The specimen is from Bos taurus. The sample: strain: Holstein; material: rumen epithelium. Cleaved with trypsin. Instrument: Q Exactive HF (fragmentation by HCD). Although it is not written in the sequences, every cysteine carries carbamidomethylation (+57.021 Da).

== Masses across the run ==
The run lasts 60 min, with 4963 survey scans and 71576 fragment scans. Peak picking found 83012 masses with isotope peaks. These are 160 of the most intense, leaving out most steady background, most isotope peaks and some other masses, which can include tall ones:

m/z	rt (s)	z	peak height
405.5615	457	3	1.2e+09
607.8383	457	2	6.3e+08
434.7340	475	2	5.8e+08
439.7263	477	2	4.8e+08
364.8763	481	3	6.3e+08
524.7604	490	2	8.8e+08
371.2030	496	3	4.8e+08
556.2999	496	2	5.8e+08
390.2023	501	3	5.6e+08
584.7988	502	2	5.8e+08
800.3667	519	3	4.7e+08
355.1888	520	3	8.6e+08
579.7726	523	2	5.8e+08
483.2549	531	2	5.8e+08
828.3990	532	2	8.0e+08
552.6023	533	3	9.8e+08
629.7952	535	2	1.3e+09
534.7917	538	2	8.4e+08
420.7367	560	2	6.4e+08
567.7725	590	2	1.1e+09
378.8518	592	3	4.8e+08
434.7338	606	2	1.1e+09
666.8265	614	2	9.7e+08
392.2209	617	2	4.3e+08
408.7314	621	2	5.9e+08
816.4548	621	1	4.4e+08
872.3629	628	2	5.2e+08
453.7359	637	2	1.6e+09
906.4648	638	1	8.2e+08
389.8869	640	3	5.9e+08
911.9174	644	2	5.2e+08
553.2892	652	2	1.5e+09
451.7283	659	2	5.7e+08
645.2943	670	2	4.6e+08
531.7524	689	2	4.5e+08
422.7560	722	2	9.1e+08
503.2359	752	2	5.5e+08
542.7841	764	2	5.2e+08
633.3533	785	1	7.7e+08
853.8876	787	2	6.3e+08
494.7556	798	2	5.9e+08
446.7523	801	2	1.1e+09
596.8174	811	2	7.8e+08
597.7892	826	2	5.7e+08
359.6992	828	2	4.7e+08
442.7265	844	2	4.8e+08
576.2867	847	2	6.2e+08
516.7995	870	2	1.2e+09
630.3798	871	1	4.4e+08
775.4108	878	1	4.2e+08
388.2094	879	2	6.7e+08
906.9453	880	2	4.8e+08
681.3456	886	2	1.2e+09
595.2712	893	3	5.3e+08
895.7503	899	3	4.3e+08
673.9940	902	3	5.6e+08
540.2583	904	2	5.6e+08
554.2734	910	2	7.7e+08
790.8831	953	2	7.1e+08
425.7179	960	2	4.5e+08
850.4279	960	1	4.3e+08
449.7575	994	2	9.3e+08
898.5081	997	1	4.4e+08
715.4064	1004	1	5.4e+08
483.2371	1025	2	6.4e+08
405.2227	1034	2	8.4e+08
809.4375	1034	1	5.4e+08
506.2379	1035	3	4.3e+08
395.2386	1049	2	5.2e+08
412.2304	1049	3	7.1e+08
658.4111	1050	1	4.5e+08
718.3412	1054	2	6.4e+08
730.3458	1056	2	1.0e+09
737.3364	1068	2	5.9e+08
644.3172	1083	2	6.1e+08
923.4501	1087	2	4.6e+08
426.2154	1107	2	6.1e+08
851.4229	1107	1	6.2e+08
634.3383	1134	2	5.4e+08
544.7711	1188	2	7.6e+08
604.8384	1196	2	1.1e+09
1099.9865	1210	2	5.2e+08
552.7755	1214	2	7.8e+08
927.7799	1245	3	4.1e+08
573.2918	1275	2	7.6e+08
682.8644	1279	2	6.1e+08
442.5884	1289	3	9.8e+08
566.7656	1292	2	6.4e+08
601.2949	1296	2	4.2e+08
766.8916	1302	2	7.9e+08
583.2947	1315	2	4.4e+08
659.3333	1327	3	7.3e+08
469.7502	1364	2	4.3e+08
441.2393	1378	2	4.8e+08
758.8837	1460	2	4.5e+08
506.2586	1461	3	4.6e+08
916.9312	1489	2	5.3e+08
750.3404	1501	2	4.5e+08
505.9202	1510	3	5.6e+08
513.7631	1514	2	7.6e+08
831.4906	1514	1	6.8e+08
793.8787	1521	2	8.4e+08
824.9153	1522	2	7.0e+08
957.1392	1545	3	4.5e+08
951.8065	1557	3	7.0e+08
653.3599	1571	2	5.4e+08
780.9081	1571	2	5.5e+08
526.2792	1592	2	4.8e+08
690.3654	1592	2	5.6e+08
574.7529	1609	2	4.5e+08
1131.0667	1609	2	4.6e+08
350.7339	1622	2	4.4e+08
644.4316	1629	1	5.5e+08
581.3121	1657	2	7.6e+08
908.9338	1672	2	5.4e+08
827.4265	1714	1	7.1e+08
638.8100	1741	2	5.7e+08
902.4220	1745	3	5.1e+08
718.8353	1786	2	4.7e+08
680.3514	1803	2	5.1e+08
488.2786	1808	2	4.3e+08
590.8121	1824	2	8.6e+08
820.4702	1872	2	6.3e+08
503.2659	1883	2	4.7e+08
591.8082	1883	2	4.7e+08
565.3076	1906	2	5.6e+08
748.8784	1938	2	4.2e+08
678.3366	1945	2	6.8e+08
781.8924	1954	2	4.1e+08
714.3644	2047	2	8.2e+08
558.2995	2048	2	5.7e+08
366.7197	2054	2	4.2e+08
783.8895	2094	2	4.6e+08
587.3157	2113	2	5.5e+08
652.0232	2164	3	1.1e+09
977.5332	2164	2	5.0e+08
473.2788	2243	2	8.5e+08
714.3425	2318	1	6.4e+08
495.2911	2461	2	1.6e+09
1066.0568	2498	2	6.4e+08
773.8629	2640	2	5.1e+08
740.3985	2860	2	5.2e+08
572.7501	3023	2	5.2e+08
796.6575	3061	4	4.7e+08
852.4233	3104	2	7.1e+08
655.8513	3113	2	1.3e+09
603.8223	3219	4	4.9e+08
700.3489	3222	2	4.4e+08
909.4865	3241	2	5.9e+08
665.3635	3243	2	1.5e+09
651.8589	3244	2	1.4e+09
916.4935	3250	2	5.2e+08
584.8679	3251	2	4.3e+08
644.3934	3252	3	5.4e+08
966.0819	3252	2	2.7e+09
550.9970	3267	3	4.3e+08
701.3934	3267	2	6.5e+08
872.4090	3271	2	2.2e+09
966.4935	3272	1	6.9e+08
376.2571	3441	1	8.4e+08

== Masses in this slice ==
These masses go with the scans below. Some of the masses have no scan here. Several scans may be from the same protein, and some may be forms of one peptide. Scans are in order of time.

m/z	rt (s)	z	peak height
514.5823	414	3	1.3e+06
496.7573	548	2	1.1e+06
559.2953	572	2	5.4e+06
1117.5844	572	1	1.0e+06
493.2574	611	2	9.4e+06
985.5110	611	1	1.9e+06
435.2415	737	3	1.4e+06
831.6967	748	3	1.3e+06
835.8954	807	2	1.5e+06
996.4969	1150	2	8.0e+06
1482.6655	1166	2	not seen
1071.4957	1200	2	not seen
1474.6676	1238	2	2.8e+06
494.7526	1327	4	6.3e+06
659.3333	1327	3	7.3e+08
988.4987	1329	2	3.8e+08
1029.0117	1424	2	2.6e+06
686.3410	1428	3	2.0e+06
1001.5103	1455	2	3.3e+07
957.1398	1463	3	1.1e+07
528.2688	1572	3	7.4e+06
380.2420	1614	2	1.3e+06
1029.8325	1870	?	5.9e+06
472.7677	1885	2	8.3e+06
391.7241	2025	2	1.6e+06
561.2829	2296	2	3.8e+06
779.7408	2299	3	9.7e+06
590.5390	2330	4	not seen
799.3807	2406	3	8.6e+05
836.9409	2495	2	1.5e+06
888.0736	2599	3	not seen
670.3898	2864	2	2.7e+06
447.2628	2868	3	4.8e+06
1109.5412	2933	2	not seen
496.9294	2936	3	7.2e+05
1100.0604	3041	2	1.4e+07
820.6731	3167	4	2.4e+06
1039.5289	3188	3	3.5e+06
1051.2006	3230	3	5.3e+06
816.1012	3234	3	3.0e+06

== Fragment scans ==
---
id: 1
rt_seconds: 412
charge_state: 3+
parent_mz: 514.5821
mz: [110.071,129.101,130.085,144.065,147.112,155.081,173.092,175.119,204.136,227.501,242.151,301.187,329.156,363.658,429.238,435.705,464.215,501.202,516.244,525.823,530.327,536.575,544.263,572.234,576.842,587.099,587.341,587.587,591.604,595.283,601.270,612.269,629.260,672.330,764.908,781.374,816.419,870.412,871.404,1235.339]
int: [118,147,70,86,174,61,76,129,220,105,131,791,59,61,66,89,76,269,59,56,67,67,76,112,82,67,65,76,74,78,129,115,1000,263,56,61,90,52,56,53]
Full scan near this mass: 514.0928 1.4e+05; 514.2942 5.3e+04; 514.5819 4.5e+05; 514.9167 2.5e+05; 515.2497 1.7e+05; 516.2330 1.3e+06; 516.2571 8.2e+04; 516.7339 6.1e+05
Annotation: none made
Suggested sequence: no peptide assigned

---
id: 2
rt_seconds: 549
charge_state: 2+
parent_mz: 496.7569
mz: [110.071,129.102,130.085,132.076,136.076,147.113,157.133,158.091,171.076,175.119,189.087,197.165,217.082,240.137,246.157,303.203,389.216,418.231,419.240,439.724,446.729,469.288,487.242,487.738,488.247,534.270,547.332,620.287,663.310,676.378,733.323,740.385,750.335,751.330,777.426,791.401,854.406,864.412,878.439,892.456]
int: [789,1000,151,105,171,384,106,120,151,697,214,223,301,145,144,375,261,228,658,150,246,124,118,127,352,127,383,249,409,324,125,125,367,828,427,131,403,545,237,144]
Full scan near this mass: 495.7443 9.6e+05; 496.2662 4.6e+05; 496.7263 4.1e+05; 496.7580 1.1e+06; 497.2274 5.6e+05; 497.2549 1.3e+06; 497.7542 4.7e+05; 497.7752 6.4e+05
Annotation:
m/z 129.102: y1-H2O
m/z 751.330: y7
m/z 864.412: y8
m/z 147.113: y1
m/z 303.203: y3
m/z 488.247: prec-NH3++
m/z 620.287: y6
m/z 418.231: y4
m/z 130.085: y1-NH3
m/z 733.323: y7-H2O
Suggested sequence: KLMSDN[Deamidated]GVK
How sure: 0.99
Protein: Succinate--CoA ligase [GDP-forming] subunit beta, mitochondrial (SUCLG2, Q3MHX5)

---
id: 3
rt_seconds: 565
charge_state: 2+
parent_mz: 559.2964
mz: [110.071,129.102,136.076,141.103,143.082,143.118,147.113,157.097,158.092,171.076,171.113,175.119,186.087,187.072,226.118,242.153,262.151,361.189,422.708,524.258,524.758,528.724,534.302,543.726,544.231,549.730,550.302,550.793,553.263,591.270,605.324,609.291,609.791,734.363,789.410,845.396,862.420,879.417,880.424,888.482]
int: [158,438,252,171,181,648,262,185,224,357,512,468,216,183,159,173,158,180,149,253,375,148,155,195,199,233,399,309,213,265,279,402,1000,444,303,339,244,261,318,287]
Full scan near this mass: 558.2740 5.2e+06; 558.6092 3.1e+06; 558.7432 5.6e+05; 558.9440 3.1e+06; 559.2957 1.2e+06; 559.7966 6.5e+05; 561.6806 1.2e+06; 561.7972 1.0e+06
Annotation:
m/z 734.363: y7
m/z 129.102: y1-H2O
m/z 845.396: y8-NH3
m/z 550.793: prec-NH3++
m/z 605.324: y6
m/z 147.113: y1
m/z 862.420: y8
m/z 143.082: b2
m/z 422.708: y8-H2O++
Suggested sequence: AALQEASTQAK
How sure: 0.90
Protein: Laminin subunit alpha-3 (LAMA3, A0AAA9RWY8)

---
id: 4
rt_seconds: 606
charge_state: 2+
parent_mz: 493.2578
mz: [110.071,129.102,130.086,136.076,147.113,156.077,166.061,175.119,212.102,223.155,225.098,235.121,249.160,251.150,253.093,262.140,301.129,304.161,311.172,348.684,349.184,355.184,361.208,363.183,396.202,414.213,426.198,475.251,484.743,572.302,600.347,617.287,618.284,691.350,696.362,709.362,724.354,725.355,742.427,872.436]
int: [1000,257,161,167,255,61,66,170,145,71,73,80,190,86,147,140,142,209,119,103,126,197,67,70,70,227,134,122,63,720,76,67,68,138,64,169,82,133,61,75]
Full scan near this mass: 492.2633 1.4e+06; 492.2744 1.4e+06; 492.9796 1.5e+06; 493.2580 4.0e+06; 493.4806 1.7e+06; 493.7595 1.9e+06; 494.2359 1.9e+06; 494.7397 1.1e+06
Annotation:
m/z 110.071: imm H
m/z 572.302: y5
m/z 129.102: y1-H2O
m/z 147.113: y1
m/z 414.213: b3
m/z 355.184: y6++
m/z 249.160: a2
m/z 709.362: y6
m/z 136.076: imm Y
m/z 130.086: y1-NH3
m/z 212.102: internal PN
m/z 301.129: internal YH
m/z 262.140: y2
m/z 691.350: y6-H2O
m/z 426.198: internal PNVD
m/z 475.251: y4
m/z 311.172: internal PNV
m/z 235.121: internal HP
m/z 396.202: b3-H2O
m/z 361.208: y3
m/z 484.743: prec-NH3++
Suggested sequence: IYHPNVDK
How sure: 0.99
Protein: Ubiquitin-conjugating enzyme E2 N (UBE2N, Q0P5K3)

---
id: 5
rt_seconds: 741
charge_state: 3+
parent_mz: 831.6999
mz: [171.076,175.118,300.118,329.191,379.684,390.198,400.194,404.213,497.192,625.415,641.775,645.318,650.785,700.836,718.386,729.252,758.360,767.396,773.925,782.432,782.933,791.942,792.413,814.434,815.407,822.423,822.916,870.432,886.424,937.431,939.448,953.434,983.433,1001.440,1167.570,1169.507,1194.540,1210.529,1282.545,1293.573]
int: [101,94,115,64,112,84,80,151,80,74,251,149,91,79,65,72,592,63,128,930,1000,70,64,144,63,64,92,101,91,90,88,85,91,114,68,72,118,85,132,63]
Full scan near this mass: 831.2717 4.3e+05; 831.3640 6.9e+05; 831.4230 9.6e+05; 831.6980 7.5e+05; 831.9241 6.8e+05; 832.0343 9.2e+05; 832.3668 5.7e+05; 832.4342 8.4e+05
Annotation:
m/z 758.360: y7
m/z 641.775: y13-NH3++
m/z 645.318: y6
m/z 1282.545: y13-NH3
m/z 1194.540: b14
m/z 300.118: internal GEP[Oxidation]
m/z 379.684: y7++
m/z 175.118: y1
m/z 983.433: y10-NH3
m/z 886.424: y9
m/z 937.431: b11
m/z 1169.507: y12-NH3
m/z 329.191: y3
Suggested sequence: GDAGPAGPKGEP[Oxidation]GSP[Oxidation]GENGAP[Oxidation]GQMGPR
How sure: 0.30
Runners-up: other (0.70)
Protein: Collagen alpha-1(I) chain (COL1A1, P02453), if the peptide is right

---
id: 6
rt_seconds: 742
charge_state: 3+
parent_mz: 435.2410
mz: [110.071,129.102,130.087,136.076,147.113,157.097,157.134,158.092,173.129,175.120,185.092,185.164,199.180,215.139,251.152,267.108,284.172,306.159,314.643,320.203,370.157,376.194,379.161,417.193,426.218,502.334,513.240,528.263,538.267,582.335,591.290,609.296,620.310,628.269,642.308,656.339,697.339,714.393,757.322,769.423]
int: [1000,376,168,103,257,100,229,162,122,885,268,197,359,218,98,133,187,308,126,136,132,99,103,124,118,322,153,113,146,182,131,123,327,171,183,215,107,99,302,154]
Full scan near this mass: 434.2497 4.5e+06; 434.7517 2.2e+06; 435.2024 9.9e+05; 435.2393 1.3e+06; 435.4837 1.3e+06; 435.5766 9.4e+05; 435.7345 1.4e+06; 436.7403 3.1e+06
Annotation:
m/z 110.071: imm H
m/z 129.102: y1-H2O
m/z 147.113: y1
m/z 157.134: a2
m/z 284.172: y2
m/z 582.335: y5
m/z 130.087: y1-NH3
m/z 538.267: b5
m/z 591.290: b6-H2O
m/z 609.296: b6
Suggested sequence: ALEHSALAINHK
How sure: 0.90
Protein: CTP synthase 2 (CTPS2, Q1RMS2)

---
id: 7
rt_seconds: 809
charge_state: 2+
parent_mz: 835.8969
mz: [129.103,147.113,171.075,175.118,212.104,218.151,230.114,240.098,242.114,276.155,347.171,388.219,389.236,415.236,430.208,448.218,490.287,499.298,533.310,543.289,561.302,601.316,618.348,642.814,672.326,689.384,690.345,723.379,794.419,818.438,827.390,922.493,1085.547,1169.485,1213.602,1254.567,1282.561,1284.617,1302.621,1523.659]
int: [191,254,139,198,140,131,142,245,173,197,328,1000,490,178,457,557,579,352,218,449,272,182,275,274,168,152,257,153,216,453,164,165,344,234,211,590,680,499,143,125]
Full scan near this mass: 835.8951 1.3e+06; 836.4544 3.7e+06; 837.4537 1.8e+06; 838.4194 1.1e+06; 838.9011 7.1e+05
Annotation:
m/z 499.298: y4
m/z 1085.547: y9
m/z 642.814: y11++
m/z 240.098: b2-H2O
m/z 794.419: y7
m/z 1213.602: y10
m/z 175.118: y1
m/z 922.493: y8
m/z 827.390: prec-NH3++
m/z 723.379: y6
m/z 230.114: a2
Suggested sequence: EQEAQYQASHPNLR
How sure: 0.99
Protein: Synaptosomal-associated protein 29 (SNAP29, Q0II86)

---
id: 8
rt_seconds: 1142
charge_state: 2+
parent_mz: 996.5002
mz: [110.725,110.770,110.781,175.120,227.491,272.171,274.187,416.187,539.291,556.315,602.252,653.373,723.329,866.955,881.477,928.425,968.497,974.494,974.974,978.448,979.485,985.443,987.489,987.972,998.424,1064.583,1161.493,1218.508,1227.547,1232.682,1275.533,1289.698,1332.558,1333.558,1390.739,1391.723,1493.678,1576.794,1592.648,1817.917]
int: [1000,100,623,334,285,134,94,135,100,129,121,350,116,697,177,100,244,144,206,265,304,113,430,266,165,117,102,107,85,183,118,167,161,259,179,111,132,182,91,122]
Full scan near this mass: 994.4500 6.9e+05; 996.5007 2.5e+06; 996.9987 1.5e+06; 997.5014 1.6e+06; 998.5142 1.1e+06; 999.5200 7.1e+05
Annotation:
m/z 866.955: y19++
m/z 987.489: prec-H2O++
m/z 175.120: y1
m/z 987.972: prec-NH3++
m/z 1232.682: y14
m/z 1576.794: y18
m/z 1390.739: y16
m/z 1289.698: y15
m/z 416.187: b4
m/z 1493.678: b17
m/z 556.315: y6
m/z 602.252: b6
m/z 1064.583: y12
m/z 985.443: b11
m/z 539.291: y6-NH3
m/z 928.425: b10
Suggested sequence: SGDRGETGPAGP[Oxidation]AGPIGPVGAR
How sure: 0.20
Runners-up: SGDRGETGPAGPAGP[Oxidation]IGPVGAR (0.20); other (0.60)
These differ only in where the modification sits.
Protein: Collagen alpha-1(I) chain (COL1A1, P02453), if the peptide is right

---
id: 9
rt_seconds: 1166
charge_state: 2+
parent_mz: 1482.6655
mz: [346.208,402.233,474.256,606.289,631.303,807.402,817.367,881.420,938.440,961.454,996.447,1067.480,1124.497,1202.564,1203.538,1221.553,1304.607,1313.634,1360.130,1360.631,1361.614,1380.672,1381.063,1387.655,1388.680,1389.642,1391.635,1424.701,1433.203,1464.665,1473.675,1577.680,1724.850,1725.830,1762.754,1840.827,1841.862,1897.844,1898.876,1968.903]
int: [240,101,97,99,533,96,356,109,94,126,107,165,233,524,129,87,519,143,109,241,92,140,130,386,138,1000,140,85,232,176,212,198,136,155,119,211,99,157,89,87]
Annotation: none made
Suggested sequence: none found

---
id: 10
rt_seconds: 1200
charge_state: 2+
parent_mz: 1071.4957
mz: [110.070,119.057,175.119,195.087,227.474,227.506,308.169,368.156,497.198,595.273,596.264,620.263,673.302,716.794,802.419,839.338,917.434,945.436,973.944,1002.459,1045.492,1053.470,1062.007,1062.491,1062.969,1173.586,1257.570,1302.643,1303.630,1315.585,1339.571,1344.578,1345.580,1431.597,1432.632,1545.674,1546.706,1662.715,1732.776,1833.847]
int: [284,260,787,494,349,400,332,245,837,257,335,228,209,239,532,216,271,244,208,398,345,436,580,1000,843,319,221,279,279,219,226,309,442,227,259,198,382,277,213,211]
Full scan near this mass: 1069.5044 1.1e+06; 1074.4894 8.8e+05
Annotation:
m/z 1062.491: prec-NH3++
m/z 175.119: y1
m/z 1062.007: prec-H2O++
m/z 802.419: y6
m/z 195.087: b2
m/z 1002.459: y17++
m/z 1546.706: y12
m/z 1045.492: y8
m/z 308.169: b3
m/z 1173.586: y9
m/z 110.070: imm H
m/z 1302.643: y10
m/z 917.434: y7
m/z 595.273: b6
m/z 1339.571: b12
m/z 839.338: b8
m/z 1732.776: y14
m/z 1833.847: y15
m/z 973.944: y16++
Suggested sequence: HGLTADEDEKQDTEIFHR with an M+1 precursor
How sure: 0.99
Protein: Sodium/hydrogen exchanger (SLC9A3, F1MU00)

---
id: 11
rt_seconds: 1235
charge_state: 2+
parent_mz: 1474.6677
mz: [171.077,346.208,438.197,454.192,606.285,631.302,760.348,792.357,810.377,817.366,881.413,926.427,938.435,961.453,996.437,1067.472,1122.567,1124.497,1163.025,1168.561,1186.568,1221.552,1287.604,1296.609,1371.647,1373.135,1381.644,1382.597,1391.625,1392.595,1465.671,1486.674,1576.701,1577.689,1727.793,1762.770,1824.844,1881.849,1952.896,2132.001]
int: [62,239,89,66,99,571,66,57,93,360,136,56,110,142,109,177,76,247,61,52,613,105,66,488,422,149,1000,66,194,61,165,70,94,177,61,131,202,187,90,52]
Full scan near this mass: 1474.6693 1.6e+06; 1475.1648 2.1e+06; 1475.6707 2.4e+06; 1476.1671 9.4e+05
Annotation:
m/z 1381.644: y31++
m/z 1186.568: y13
m/z 631.302: y7
m/z 1296.609: y29++
m/z 1371.647: y15
m/z 817.366: y9
m/z 1124.497: b13
m/z 346.208: y4
m/z 1824.844: y20
m/z 1391.625: b16
m/z 1881.849: y21
m/z 1067.472: b12
m/z 1577.689: b18
m/z 1465.671: prec-H2O++
m/z 1373.135: y31-NH3++
m/z 1762.770: b20
m/z 996.437: b11
m/z 1221.552: b14
m/z 1952.896: y22
m/z 438.197: internal P[Oxidation]GPP[Oxidation]G
m/z 1486.674: y16
m/z 760.348: y8
m/z 454.192: b5
m/z 1287.604: y29-H2O++
m/z 171.077: internal P[Oxidation]G
m/z 1163.025: y26++
m/z 1727.793: y19
m/z 1392.595: b32-H2O++
m/z 792.357: b9
m/z 1168.561: y13-H2O
Suggested sequence: GEP[Oxidation]GPP[Oxidation]GPAGFAGPP[Oxidation]GADGQP[Oxidation]GAKGEP[Oxidation]GDAGAK
How sure: 0.70
Runners-up: other (0.30)
Protein: Collagen alpha-1(I) chain (COL1A1, P02453), if the peptide is right

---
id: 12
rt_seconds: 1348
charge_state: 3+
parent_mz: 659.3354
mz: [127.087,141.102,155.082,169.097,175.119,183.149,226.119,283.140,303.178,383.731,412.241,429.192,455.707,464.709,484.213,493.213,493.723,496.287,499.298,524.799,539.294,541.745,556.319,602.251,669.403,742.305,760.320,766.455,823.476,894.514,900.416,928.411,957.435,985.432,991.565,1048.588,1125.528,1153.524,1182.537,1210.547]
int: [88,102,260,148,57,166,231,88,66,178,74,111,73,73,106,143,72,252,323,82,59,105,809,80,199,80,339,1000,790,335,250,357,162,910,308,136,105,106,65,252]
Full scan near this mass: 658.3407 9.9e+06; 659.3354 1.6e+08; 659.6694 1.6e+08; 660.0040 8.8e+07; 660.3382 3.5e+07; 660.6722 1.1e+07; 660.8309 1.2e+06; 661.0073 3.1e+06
Annotation:
m/z 766.455: y8
m/z 985.432: b11
m/z 556.319: y6
m/z 823.476: y9
m/z 928.411: b10
m/z 760.320: b8
m/z 894.514: y10
m/z 499.298: y5
m/z 991.565: y11
m/z 155.082: internal GP
m/z 496.287: y11++
m/z 1210.547: b14
m/z 900.416: a10
m/z 226.119: internal GPA
m/z 669.403: y7
m/z 383.731: y8++
m/z 957.435: a11
m/z 169.097: internal PA
m/z 1048.588: y12
m/z 429.192: b9++
m/z 1153.524: b13
m/z 484.213: b11-H2O++
m/z 1125.528: a13
m/z 541.745: b12++
m/z 141.102: internal PA-CO
m/z 127.087: internal GP-CO
m/z 283.140: internal GPAG
m/z 524.799: y12++
m/z 742.305: b8-H2O
m/z 602.251: b6
m/z 412.241: y9++
m/z 455.707: b10-H2O++
m/z 464.709: b10++
m/z 303.178: y3
m/z 539.294: y6-NH3
m/z 175.119: y1
Suggested sequence: SGDRGETGPAGPAGPIGPVGAR
How sure: 0.99
Protein: Collagen alpha-1(I) chain (COL1A1, P02453)

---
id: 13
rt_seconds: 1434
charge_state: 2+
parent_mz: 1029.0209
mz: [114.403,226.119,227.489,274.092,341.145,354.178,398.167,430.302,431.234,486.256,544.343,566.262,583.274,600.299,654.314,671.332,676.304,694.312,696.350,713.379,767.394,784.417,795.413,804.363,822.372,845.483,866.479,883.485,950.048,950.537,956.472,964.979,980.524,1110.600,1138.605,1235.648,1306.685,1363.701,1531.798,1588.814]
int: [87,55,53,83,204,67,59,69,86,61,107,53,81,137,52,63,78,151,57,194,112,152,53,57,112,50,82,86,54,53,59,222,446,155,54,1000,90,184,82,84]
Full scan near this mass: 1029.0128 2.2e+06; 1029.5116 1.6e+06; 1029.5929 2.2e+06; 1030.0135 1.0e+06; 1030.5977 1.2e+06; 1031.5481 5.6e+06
Annotation:
m/z 1235.648: y13
m/z 980.524: y10
m/z 964.979: y22++
m/z 341.145: internal PGAD
m/z 1363.701: y15
m/z 694.312: b9
m/z 822.372: b11
m/z 1306.685: y14
m/z 431.234: y4
m/z 1588.814: y18
m/z 1531.798: y17
m/z 676.304: b9-H2O
m/z 354.178: b5
m/z 398.167: internal PGADG
m/z 956.472: y22-NH3++
m/z 804.363: b11-H2O
m/z 226.119: b3
m/z 1138.605: y12
Suggested sequence: GAPGADGPAGAPGTPGPQGIAGQR
How sure: 0.90
Protein: Collagen alpha-1(I) chain (COL1A1, P02453)

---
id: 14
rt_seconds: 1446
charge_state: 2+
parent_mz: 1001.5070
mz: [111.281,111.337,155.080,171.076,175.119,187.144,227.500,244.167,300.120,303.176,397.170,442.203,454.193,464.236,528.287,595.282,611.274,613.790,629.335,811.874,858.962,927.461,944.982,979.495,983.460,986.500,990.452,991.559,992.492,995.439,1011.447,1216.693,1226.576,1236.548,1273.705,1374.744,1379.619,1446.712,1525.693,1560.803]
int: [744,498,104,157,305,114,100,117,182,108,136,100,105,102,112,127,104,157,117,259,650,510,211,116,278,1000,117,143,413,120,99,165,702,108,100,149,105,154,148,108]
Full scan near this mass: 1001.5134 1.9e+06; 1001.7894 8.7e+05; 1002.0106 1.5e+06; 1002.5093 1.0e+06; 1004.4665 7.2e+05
Against scan 12, this peptide measures about 26.02 Da heavier. The peaks in common include scan 12's y1, y3 and y11. Shifted by that mass: that scan's b11 to 1011.447, b14 to 1236.548.
Annotation:
m/z 858.962: y19++
m/z 992.492: prec-H2O++
m/z 175.119: y1
m/z 944.982: y21++
m/z 1216.693: y14
m/z 171.076: b2
m/z 1446.712: b16
m/z 1374.744: y16
m/z 991.559: y11
m/z 303.176: y3
m/z 1560.803: y18
m/z 1236.548: b14
m/z 442.203: b4
m/z 1273.705: y15
m/z 1011.447: b11
Suggested sequence: [Delta:H(2)C(2)]-SGDRGETGPAGPAGPIGPVGAR
How sure: 0.70
Runners-up: other (0.30)
Protein: Collagen alpha-1(I) chain (COL1A1, P02453), if the peptide is right

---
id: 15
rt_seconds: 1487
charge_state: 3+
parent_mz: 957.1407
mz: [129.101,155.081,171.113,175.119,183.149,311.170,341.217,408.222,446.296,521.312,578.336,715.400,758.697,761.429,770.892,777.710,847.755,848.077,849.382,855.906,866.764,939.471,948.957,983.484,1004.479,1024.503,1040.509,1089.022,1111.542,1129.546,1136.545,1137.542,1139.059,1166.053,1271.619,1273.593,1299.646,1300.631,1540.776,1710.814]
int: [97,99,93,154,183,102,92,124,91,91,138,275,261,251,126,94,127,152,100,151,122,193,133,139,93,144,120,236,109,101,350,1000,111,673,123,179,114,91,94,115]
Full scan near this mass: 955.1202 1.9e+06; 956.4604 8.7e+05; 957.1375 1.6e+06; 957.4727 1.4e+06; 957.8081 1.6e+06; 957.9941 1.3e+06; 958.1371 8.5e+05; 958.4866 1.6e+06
Annotation:
m/z 1137.542: y26++
m/z 1166.053: y27++
m/z 1089.022: y25++
m/z 175.119: y1
m/z 855.906: y19++
m/z 983.484: y11
m/z 578.336: b7-H2O
m/z 408.222: b5-H2O
m/z 1040.509: y12
m/z 1710.814: y19
m/z 1299.646: y30++
m/z 1111.542: y13
m/z 311.170: b4-H2O
m/z 155.081: internal GP
m/z 171.113: b2
m/z 521.312: b6-H2O
Suggested sequence: GLTGPIGPP[Oxidation]GPAGAP[Oxidation]GDKGEAGP[Oxidation]SGPAGPTGAR
How sure: 0.10
Runners-up: GLTGPIGPP[Oxidation]GPAGAP[Oxidation]GDKGEAGPSGPAGP[Oxidation]TGAR (0.10); GLTGPIGPP[Oxidation]GPAGAP[Oxidation]GDKGEAGPSGP[Oxidation]AGPTGAR (0.10); other (0.70)
These differ only in where the modification sits.
Protein: Collagen alpha-1(I) chain (COL1A1, P02453), if the peptide is right

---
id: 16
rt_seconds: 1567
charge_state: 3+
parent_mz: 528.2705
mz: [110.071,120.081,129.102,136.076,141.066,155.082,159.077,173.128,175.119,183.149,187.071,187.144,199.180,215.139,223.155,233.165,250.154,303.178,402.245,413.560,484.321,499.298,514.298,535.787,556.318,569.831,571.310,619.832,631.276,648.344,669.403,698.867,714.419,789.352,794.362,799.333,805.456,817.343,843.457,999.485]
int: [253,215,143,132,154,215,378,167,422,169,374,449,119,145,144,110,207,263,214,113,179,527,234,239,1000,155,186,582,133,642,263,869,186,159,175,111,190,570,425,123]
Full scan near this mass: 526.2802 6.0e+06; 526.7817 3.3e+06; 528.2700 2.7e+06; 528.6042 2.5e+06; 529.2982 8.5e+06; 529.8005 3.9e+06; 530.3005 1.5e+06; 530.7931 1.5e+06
Annotation: none made
Suggested sequence: unknown

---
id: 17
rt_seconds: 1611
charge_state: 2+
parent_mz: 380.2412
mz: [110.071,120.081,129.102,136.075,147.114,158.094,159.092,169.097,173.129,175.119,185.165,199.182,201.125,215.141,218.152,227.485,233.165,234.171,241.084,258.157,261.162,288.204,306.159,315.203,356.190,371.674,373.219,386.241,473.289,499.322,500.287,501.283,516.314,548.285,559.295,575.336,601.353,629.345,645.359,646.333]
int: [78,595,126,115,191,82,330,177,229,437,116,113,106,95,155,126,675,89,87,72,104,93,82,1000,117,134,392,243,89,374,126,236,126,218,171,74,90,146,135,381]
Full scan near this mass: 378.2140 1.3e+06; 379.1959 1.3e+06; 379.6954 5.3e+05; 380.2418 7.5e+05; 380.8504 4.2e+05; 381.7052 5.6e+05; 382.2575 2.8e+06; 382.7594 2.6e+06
Annotation:
m/z 315.203: y3
m/z 233.165: a2
m/z 120.081: imm F
m/z 499.322: y5
m/z 386.241: y4
m/z 147.114: y1
m/z 169.097: internal AP
m/z 218.152: y2
m/z 129.102: y1-H2O
m/z 201.125: y2-NH3
m/z 261.162: b2
Suggested sequence: FILAPAK
How sure: 0.98
Protein: Prolyl 4-hydroxylase subunit alpha-1 (P4HA1, Q1RMU3)

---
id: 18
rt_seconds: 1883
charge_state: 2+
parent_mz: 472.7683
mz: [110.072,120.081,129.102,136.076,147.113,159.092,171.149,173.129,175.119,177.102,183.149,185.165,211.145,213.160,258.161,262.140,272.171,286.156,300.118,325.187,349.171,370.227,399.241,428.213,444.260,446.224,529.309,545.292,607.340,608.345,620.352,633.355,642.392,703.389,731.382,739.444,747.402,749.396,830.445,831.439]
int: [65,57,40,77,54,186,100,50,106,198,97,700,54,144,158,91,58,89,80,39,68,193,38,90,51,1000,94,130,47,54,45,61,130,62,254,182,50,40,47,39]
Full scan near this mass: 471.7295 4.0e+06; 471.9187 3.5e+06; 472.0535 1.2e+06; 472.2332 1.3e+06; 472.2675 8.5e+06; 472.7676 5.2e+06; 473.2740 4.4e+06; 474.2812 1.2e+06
Annotation:
m/z 446.224: y4
m/z 185.165: a2
m/z 159.092: imm W
m/z 258.161: internal VW-CO
m/z 213.160: b2
m/z 545.292: y5
m/z 262.140: y2
m/z 428.213: y4-H2O
m/z 286.156: internal VW
m/z 300.118: internal PSD
m/z 349.171: y3
m/z 147.113: y1
m/z 830.445: y7
m/z 129.102: y1-H2O
m/z 399.241: b3
Suggested sequence: LVWVPSDK with an M+1 precursor
How sure: 0.90
Protein: Myosin-9 (MYH9, F1MQ37)

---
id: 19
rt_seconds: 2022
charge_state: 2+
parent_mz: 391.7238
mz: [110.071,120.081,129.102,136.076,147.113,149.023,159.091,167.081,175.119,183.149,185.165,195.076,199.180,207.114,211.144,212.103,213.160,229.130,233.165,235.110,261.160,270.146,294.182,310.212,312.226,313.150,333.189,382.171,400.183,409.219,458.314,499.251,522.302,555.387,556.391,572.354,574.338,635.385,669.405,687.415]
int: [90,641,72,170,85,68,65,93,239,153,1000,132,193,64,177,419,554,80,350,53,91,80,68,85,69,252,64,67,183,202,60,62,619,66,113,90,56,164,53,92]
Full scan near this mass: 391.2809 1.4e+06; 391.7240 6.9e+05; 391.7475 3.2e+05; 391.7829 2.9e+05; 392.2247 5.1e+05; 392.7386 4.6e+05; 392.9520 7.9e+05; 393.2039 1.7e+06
Annotation: none made
Suggested sequence: none found

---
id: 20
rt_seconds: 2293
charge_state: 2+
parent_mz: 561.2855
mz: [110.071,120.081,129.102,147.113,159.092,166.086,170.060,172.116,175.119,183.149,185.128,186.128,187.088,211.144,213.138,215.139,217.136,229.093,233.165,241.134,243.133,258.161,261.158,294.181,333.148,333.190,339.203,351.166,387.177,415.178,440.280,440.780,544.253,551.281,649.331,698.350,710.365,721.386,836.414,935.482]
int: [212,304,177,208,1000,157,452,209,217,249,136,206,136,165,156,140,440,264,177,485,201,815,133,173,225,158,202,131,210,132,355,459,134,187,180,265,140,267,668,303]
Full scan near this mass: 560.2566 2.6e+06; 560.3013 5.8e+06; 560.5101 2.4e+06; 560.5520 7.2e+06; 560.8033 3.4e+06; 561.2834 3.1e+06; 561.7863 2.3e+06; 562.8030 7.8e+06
Annotation:
m/z 159.092: imm W
m/z 258.161: a2
m/z 836.414: y7
m/z 120.081: imm F
m/z 935.482: y8
m/z 721.386: y6
m/z 147.113: y1
m/z 551.281: y4
m/z 129.102: y1-H2O
m/z 294.181: y2
Suggested sequence: WVDGIEQFK
How sure: 0.99
Protein: Biphenyl hydrolase like (BPHL, F1MFG7)

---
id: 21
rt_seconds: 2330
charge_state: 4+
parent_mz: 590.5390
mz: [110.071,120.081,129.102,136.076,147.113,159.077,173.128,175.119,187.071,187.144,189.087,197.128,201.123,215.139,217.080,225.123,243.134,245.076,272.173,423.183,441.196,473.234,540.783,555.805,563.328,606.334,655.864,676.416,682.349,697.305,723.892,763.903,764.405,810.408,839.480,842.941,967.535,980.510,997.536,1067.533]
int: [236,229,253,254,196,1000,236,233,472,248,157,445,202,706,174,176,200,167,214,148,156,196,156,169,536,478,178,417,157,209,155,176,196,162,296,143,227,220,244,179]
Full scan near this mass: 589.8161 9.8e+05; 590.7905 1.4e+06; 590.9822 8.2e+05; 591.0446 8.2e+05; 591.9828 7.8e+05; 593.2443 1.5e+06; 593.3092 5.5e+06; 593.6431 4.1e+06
Annotation:
m/z 159.077: a2
m/z 563.328: y4
m/z 187.071: b2
m/z 676.416: y5
m/z 839.480: y6
m/z 136.076: imm Y
m/z 110.071: imm H
m/z 175.119: y1
m/z 967.535: y7
m/z 272.173: y2
m/z 723.892: y11++
m/z 842.941: y13++
Suggested sequence: DAEDMITHHTLQQYLYKPR
How sure: 0.99
Protein: Sodium/hydrogen exchanger (SLC9A3, F1MU00)

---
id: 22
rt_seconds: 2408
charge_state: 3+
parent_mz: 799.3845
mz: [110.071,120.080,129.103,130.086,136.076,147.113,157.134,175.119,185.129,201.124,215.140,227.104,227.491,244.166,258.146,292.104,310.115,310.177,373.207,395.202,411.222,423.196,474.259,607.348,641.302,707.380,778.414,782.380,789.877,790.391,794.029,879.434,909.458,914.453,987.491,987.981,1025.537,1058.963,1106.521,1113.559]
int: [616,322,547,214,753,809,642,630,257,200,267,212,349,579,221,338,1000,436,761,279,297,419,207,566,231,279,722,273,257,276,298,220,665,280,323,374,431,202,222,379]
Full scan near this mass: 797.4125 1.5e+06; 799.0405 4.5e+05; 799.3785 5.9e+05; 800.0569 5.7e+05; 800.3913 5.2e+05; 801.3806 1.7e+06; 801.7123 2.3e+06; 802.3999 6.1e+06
Annotation:
m/z 310.115: b3
m/z 147.113: y1
m/z 136.076: imm Y
m/z 110.071: imm H
m/z 607.348: y5
m/z 129.103: y1-H2O
m/z 310.177: y2
m/z 423.196: b4
m/z 292.104: b3-H2O
m/z 987.491: y17++
m/z 120.080: imm F
m/z 411.222: y3
m/z 395.202: a4
m/z 641.302: b6
m/z 130.086: y1-NH3
Suggested sequence: GDHLFALLSSETHHEDPVTYK
How sure: 0.90
Protein: Putative helicase MOV-10 (MOV10, Q0V8H6)

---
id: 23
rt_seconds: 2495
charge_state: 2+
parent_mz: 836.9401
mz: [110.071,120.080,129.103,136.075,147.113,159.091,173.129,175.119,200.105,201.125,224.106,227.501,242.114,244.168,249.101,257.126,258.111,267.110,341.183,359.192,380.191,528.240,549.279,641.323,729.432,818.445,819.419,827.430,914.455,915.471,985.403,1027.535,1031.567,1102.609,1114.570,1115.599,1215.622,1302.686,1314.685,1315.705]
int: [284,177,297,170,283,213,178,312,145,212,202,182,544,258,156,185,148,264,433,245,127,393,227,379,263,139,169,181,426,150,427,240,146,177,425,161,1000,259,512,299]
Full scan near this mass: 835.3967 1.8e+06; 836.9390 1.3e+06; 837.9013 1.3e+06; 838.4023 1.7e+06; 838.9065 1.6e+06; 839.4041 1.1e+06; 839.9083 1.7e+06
Annotation: none made
Suggested sequence: no confident match

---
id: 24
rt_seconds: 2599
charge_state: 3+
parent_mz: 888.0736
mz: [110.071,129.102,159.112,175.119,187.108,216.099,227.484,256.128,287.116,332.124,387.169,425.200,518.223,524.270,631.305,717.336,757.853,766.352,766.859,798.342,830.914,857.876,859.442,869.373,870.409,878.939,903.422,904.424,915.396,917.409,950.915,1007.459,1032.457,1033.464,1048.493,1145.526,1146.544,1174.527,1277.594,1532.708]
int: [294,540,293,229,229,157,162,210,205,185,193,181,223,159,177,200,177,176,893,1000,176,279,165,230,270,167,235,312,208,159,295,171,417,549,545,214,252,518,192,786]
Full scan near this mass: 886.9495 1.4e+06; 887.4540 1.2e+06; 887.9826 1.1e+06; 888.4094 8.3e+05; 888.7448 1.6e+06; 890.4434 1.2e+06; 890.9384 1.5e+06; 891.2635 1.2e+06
Annotation:
m/z 798.342: y7
m/z 1174.527: y11
m/z 950.915: y18++
m/z 110.071: imm H
m/z 159.112: a2
m/z 857.876: y16++
m/z 869.373: y8
m/z 187.108: b2
m/z 518.223: b5-H2O
m/z 915.396: y17++
m/z 287.116: y2
m/z 631.305: b6-H2O
m/z 1007.459: y19++
Suggested sequence: SVDSFLLADGPEEQPHAAPPESTHM
How sure: 0.90
Protein: Sodium/hydrogen exchanger (SLC9A3, F1MU00)

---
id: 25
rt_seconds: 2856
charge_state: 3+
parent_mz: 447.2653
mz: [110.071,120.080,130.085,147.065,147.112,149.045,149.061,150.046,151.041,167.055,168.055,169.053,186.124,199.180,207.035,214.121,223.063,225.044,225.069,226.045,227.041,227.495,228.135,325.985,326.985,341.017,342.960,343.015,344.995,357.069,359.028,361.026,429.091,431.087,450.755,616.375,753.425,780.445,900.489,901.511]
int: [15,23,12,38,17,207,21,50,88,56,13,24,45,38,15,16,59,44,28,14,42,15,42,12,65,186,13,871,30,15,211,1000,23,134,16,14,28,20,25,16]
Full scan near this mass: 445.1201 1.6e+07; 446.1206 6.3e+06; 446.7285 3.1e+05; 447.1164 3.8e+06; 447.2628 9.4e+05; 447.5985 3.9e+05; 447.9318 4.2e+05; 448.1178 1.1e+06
Annotation:
m/z 199.180: a2
m/z 753.425: y6
m/z 900.489: y7
m/z 120.080: imm F
m/z 147.112: y1
m/z 450.755: y7++
m/z 110.071: imm H
m/z 616.375: y5
m/z 130.085: y1-NH3
Suggested sequence: ILNVFHELNLK
How sure: 0.90
Protein: Sodium/hydrogen exchanger (SLC9A3, F1MU00)

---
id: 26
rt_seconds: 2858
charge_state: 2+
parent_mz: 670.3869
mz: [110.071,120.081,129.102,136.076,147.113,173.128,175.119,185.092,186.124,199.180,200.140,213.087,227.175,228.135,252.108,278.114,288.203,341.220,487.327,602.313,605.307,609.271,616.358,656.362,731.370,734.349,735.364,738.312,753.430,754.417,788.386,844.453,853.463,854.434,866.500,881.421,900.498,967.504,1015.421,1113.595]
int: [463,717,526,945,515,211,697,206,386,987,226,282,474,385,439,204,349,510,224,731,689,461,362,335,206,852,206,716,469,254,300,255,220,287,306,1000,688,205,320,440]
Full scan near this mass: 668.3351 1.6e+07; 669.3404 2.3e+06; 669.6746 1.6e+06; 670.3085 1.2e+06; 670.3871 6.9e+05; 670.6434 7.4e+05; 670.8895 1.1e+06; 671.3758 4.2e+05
Same neutral mass as scan 25, at another charge and at about the same time. Shared peaks include that scan's y1, y6 and y7.
Annotation:
m/z 199.180: a2
m/z 120.081: imm F
m/z 900.498: y7
m/z 129.102: y1-H2O
m/z 147.113: y1
m/z 341.220: b3
m/z 227.175: b2
m/z 753.430: y6
m/z 110.071: imm H
m/z 1113.595: y9
m/z 616.358: y5
m/z 487.327: y4
m/z 853.463: b7
Suggested sequence: ILNVFHELNLK
How sure: 0.99
Protein: Sodium/hydrogen exchanger (SLC9A3, F1MU00)

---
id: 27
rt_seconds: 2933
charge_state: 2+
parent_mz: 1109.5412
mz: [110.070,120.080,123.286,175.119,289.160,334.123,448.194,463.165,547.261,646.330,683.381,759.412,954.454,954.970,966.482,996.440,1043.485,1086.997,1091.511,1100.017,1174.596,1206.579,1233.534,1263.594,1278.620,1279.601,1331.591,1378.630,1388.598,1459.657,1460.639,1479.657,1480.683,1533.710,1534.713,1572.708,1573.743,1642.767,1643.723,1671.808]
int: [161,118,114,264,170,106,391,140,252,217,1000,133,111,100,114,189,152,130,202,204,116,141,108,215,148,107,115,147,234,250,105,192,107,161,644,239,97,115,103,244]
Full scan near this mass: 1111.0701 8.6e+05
Annotation:
m/z 448.194: b3
m/z 547.261: b4
m/z 1459.657: y14
m/z 1671.808: y16
m/z 1572.708: y15
m/z 1388.598: y13
m/z 646.330: b5
m/z 110.070: imm H
m/z 759.412: b6
m/z 120.080: imm F
m/z 1331.591: y12
m/z 954.454: y18++
Suggested sequence: YFHVVIAGPQDSPFEGGTFK, carrying a sodium ion in place of a proton (+21.982 Da) at an undetermined site
How sure: 0.40
Runners-up: other (0.60)
Protein: Ubiquitin-conjugating enzyme E2 N (UBE2N, Q0P5K3), if the peptide is right

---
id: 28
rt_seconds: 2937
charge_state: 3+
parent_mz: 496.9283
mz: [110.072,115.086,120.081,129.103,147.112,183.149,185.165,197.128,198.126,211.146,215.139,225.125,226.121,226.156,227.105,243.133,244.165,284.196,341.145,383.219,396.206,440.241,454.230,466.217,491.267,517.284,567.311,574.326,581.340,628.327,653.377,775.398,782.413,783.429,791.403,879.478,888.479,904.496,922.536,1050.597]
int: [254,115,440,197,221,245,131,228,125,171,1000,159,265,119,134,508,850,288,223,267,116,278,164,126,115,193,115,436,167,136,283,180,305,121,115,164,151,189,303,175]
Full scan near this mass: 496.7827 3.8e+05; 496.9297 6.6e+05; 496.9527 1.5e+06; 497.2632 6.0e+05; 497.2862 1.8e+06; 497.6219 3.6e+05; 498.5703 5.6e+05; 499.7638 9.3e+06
Annotation:
m/z 120.081: imm F
m/z 110.072: imm H
m/z 147.112: y1
m/z 129.103: y1-H2O
m/z 775.398: y7
m/z 888.479: y8
m/z 628.327: y6
m/z 491.267: y5
Suggested sequence: QDFPIIFHGVMGK
How sure: 0.90
Protein: Putative helicase MOV-10 (MOV10, Q0V8H6)

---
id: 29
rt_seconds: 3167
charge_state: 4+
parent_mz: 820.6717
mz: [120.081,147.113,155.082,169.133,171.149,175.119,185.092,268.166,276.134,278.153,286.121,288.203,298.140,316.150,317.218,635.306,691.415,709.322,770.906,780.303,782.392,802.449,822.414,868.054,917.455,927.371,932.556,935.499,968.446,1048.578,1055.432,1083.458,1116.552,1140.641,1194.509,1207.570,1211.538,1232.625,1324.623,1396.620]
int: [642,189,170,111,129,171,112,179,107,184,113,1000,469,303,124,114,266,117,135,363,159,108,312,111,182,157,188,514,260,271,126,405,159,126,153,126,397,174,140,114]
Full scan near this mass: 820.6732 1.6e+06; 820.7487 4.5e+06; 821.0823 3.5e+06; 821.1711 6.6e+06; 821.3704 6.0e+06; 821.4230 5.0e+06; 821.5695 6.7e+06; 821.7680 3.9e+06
Annotation:
m/z 120.081: imm F
m/z 935.499: b10
m/z 822.414: b9
m/z 1048.578: b11
m/z 147.113: y1
m/z 917.455: y17++
m/z 268.166: internal LPG
m/z 782.392: y22+++
m/z 1116.552: y21++
m/z 1140.641: y10
m/z 709.322: b8
m/z 286.121: internal PGM
Suggested sequence: TGGGEHAVLLLPGMLGSGETDFGPQIENLNKK
How sure: 0.60
Runners-up: other (0.40)
Protein: Biphenyl hydrolase like (BPHL, F1MFG7), if the peptide is right

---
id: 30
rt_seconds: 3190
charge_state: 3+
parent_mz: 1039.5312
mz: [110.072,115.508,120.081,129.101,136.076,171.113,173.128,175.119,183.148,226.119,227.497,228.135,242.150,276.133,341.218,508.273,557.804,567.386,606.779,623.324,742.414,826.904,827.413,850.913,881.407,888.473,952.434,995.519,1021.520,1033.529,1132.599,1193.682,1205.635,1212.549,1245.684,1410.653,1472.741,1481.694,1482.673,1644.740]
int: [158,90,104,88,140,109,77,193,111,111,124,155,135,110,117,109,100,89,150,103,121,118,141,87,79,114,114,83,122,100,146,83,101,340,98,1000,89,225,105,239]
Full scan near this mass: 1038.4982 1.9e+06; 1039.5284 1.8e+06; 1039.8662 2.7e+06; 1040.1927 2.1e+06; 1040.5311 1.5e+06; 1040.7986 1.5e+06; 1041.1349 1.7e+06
Annotation:
m/z 1410.653: y12
m/z 1212.549: y10
m/z 1644.740: y14
m/z 1481.694: y13
m/z 175.119: y1
m/z 228.135: internal NL
m/z 606.779: y10++
m/z 1132.599: b10
m/z 136.076: imm Y
m/z 242.150: internal IQ
m/z 341.218: internal VIQ
m/z 952.434: y8
m/z 276.133: b2
m/z 508.273: b9-H2O++
m/z 120.081: imm F
m/z 623.324: y5
m/z 1033.529: b9
m/z 557.804: b10-H2O++
m/z 1245.684: b11
m/z 881.407: y7
Suggested sequence: FQGKPFNLTVIQVYAPTPYAEEGEVYR
How sure: 0.90
Protein: Craniofacial development protein 2 (CFDP2, O02751)

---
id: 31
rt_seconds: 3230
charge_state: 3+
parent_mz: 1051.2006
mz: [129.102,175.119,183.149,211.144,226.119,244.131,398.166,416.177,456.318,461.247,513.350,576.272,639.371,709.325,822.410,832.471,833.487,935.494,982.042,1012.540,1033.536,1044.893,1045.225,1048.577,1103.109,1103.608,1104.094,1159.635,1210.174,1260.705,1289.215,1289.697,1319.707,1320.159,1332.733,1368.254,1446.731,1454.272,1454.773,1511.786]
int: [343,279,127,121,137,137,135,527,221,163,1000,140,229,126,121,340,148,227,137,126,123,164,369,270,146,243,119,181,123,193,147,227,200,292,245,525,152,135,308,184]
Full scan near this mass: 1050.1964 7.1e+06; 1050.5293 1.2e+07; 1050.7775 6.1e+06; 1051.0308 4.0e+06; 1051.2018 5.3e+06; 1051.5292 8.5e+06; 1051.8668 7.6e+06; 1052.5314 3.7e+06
Annotation:
m/z 129.102: y1-H2O
m/z 1048.577: b11
m/z 935.494: b10
m/z 244.131: y2-NH3
m/z 1012.540: y9
m/z 709.325: b8
m/z 822.410: b9
Suggested sequence: TGGGEHAVLLLPGMLGSGETDFGPQIENLNK
How sure: 0.60
Runners-up: other (0.40)
Protein: Biphenyl hydrolase like (BPHL, F1MFG7), if the peptide is right

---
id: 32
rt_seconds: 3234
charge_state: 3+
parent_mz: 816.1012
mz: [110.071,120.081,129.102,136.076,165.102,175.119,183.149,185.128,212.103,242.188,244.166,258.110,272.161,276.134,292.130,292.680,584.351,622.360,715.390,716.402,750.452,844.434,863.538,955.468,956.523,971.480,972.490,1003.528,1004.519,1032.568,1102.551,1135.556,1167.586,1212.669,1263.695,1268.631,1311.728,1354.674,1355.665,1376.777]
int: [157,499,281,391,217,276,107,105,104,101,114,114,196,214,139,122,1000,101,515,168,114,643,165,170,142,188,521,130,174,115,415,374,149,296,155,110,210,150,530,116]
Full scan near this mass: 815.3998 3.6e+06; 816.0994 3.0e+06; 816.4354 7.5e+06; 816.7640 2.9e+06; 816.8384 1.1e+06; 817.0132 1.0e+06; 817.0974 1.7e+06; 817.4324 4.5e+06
Annotation:
m/z 584.351: y5
m/z 844.434: y7
m/z 972.490: y8
m/z 715.390: y6
m/z 120.081: imm F
m/z 136.076: imm Y
m/z 1135.556: y9
m/z 1212.669: b11
m/z 175.119: y1
m/z 1311.728: b12
m/z 955.468: y8-NH3
m/z 863.538: b8
m/z 292.130: internal YQ
m/z 292.680: y5++
m/z 750.452: b7
m/z 258.110: internal QE
m/z 212.103: internal PN
m/z 242.188: b2
m/z 622.360: internal PNPSLI
Suggested sequence: LKPNPSLIFSDVYQEMPAQLR
How sure: 0.99
Protein: 2-oxoisovalerate dehydrogenase subunit alpha, mitochondrial (BCKDHA, P11178)

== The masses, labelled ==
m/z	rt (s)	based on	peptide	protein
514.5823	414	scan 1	unknown	-
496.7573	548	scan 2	KLMSDN[Deamidated]GVK	SUCLG2
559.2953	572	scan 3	AALQEASTQAK	LAMA3
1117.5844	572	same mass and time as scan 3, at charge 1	AALQEASTQAK	LAMA3
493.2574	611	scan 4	IYHPNVDK	UBE2N
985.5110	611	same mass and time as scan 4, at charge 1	IYHPNVDK	UBE2N
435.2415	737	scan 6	ALEHSALAINHK	CTPS2
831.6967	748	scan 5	GDAGPAGPKGEP[Oxidation]GSP[Oxidation]GENGAP[Oxidation]GQMGPR (only a guess)	COL1A1, if the peptide is right
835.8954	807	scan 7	EQEAQYQASHPNLR	SNAP29
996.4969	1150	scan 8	SGDRGETGPAGP[Oxidation]AGPIGPVGAR (only a guess)	COL1A1, if the peptide is right
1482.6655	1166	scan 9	unknown	-
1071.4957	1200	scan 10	HGLTADEDEKQDTEIFHR with an M+1 precursor	SLC9A3
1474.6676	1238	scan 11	GEP[Oxidation]GPP[Oxidation]GPAGFAGPP[Oxidation]GADGQP[Oxidation]GAKGEP[Oxidation]GDAGAK (uncertain)	COL1A1, if the peptide is right
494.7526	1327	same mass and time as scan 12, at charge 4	SGDRGETGPAGPAGPIGPVGAR	COL1A1
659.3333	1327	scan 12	SGDRGETGPAGPAGPIGPVGAR	COL1A1
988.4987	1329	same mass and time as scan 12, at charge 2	SGDRGETGPAGPAGPIGPVGAR	COL1A1
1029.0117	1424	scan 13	GAPGADGPAGAPGTPGPQGIAGQR	COL1A1
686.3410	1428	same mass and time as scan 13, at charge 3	GAPGADGPAGAPGTPGPQGIAGQR	COL1A1
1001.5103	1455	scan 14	[Delta:H(2)C(2)]-SGDRGETGPAGPAGPIGPVGAR (uncertain)	COL1A1, if the peptide is right
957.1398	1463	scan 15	GLTGPIGPP[Oxidation]GPAGAP[Oxidation]GDKGEAGP[Oxidation]SGPAGPTGAR (only a guess)	COL1A1, if the peptide is right
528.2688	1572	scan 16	unknown	-
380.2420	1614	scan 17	FILAPAK	P4HA1
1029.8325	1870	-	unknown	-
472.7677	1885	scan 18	LVWVPSDK with an M+1 precursor	MYH9
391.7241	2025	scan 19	unknown	-
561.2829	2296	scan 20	WVDGIEQFK	BPHL
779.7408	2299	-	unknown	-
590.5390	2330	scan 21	DAEDMITHHTLQQYLYKPR	SLC9A3
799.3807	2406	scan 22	GDHLFALLSSETHHEDPVTYK	MOV10
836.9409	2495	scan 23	unknown	-
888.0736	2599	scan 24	SVDSFLLADGPEEQPHAAPPESTHM	SLC9A3
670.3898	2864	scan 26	ILNVFHELNLK	SLC9A3
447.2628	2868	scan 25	ILNVFHELNLK	SLC9A3
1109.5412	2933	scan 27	YFHVVIAGPQDSPFEGGTFK, carrying a sodium ion in place of a proton (+21.982 Da) at an undetermined site (only a guess)	UBE2N, if the peptide is right
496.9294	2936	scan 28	QDFPIIFHGVMGK	MOV10
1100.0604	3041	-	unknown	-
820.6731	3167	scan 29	TGGGEHAVLLLPGMLGSGETDFGPQIENLNKK (uncertain)	BPHL, if the peptide is right
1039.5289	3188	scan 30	FQGKPFNLTVIQVYAPTPYAEEGEVYR	CFDP2
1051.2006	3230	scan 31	TGGGEHAVLLLPGMLGSGETDFGPQIENLNK (uncertain)	BPHL, if the peptide is right
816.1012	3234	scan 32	LKPNPSLIFSDVYQEMPAQLR	BCKDHA

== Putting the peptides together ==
- Scans 10, 21, 24, 25 and 26: 4 peptides of Sodium/hydrogen exchanger (SLC9A3, F1MU00). These scans cover residues 533-543, 613-631, 641-658 and 811-835 of its 835 residues.
- Scans 12 and 13: 2 peptides of Collagen alpha-1(I) chain (COL1A1, P02453). These scans cover residues 934-957 and 1062-1083 of its 1463 residues. Scans 5, 8, 11, 14 and 15 may belong here too.
- Scans 22 and 28: 2 peptides of Putative helicase MOV-10 (MOV10, Q0V8H6). These scans cover residues 394-414 and 772-784 of its 1003 residues.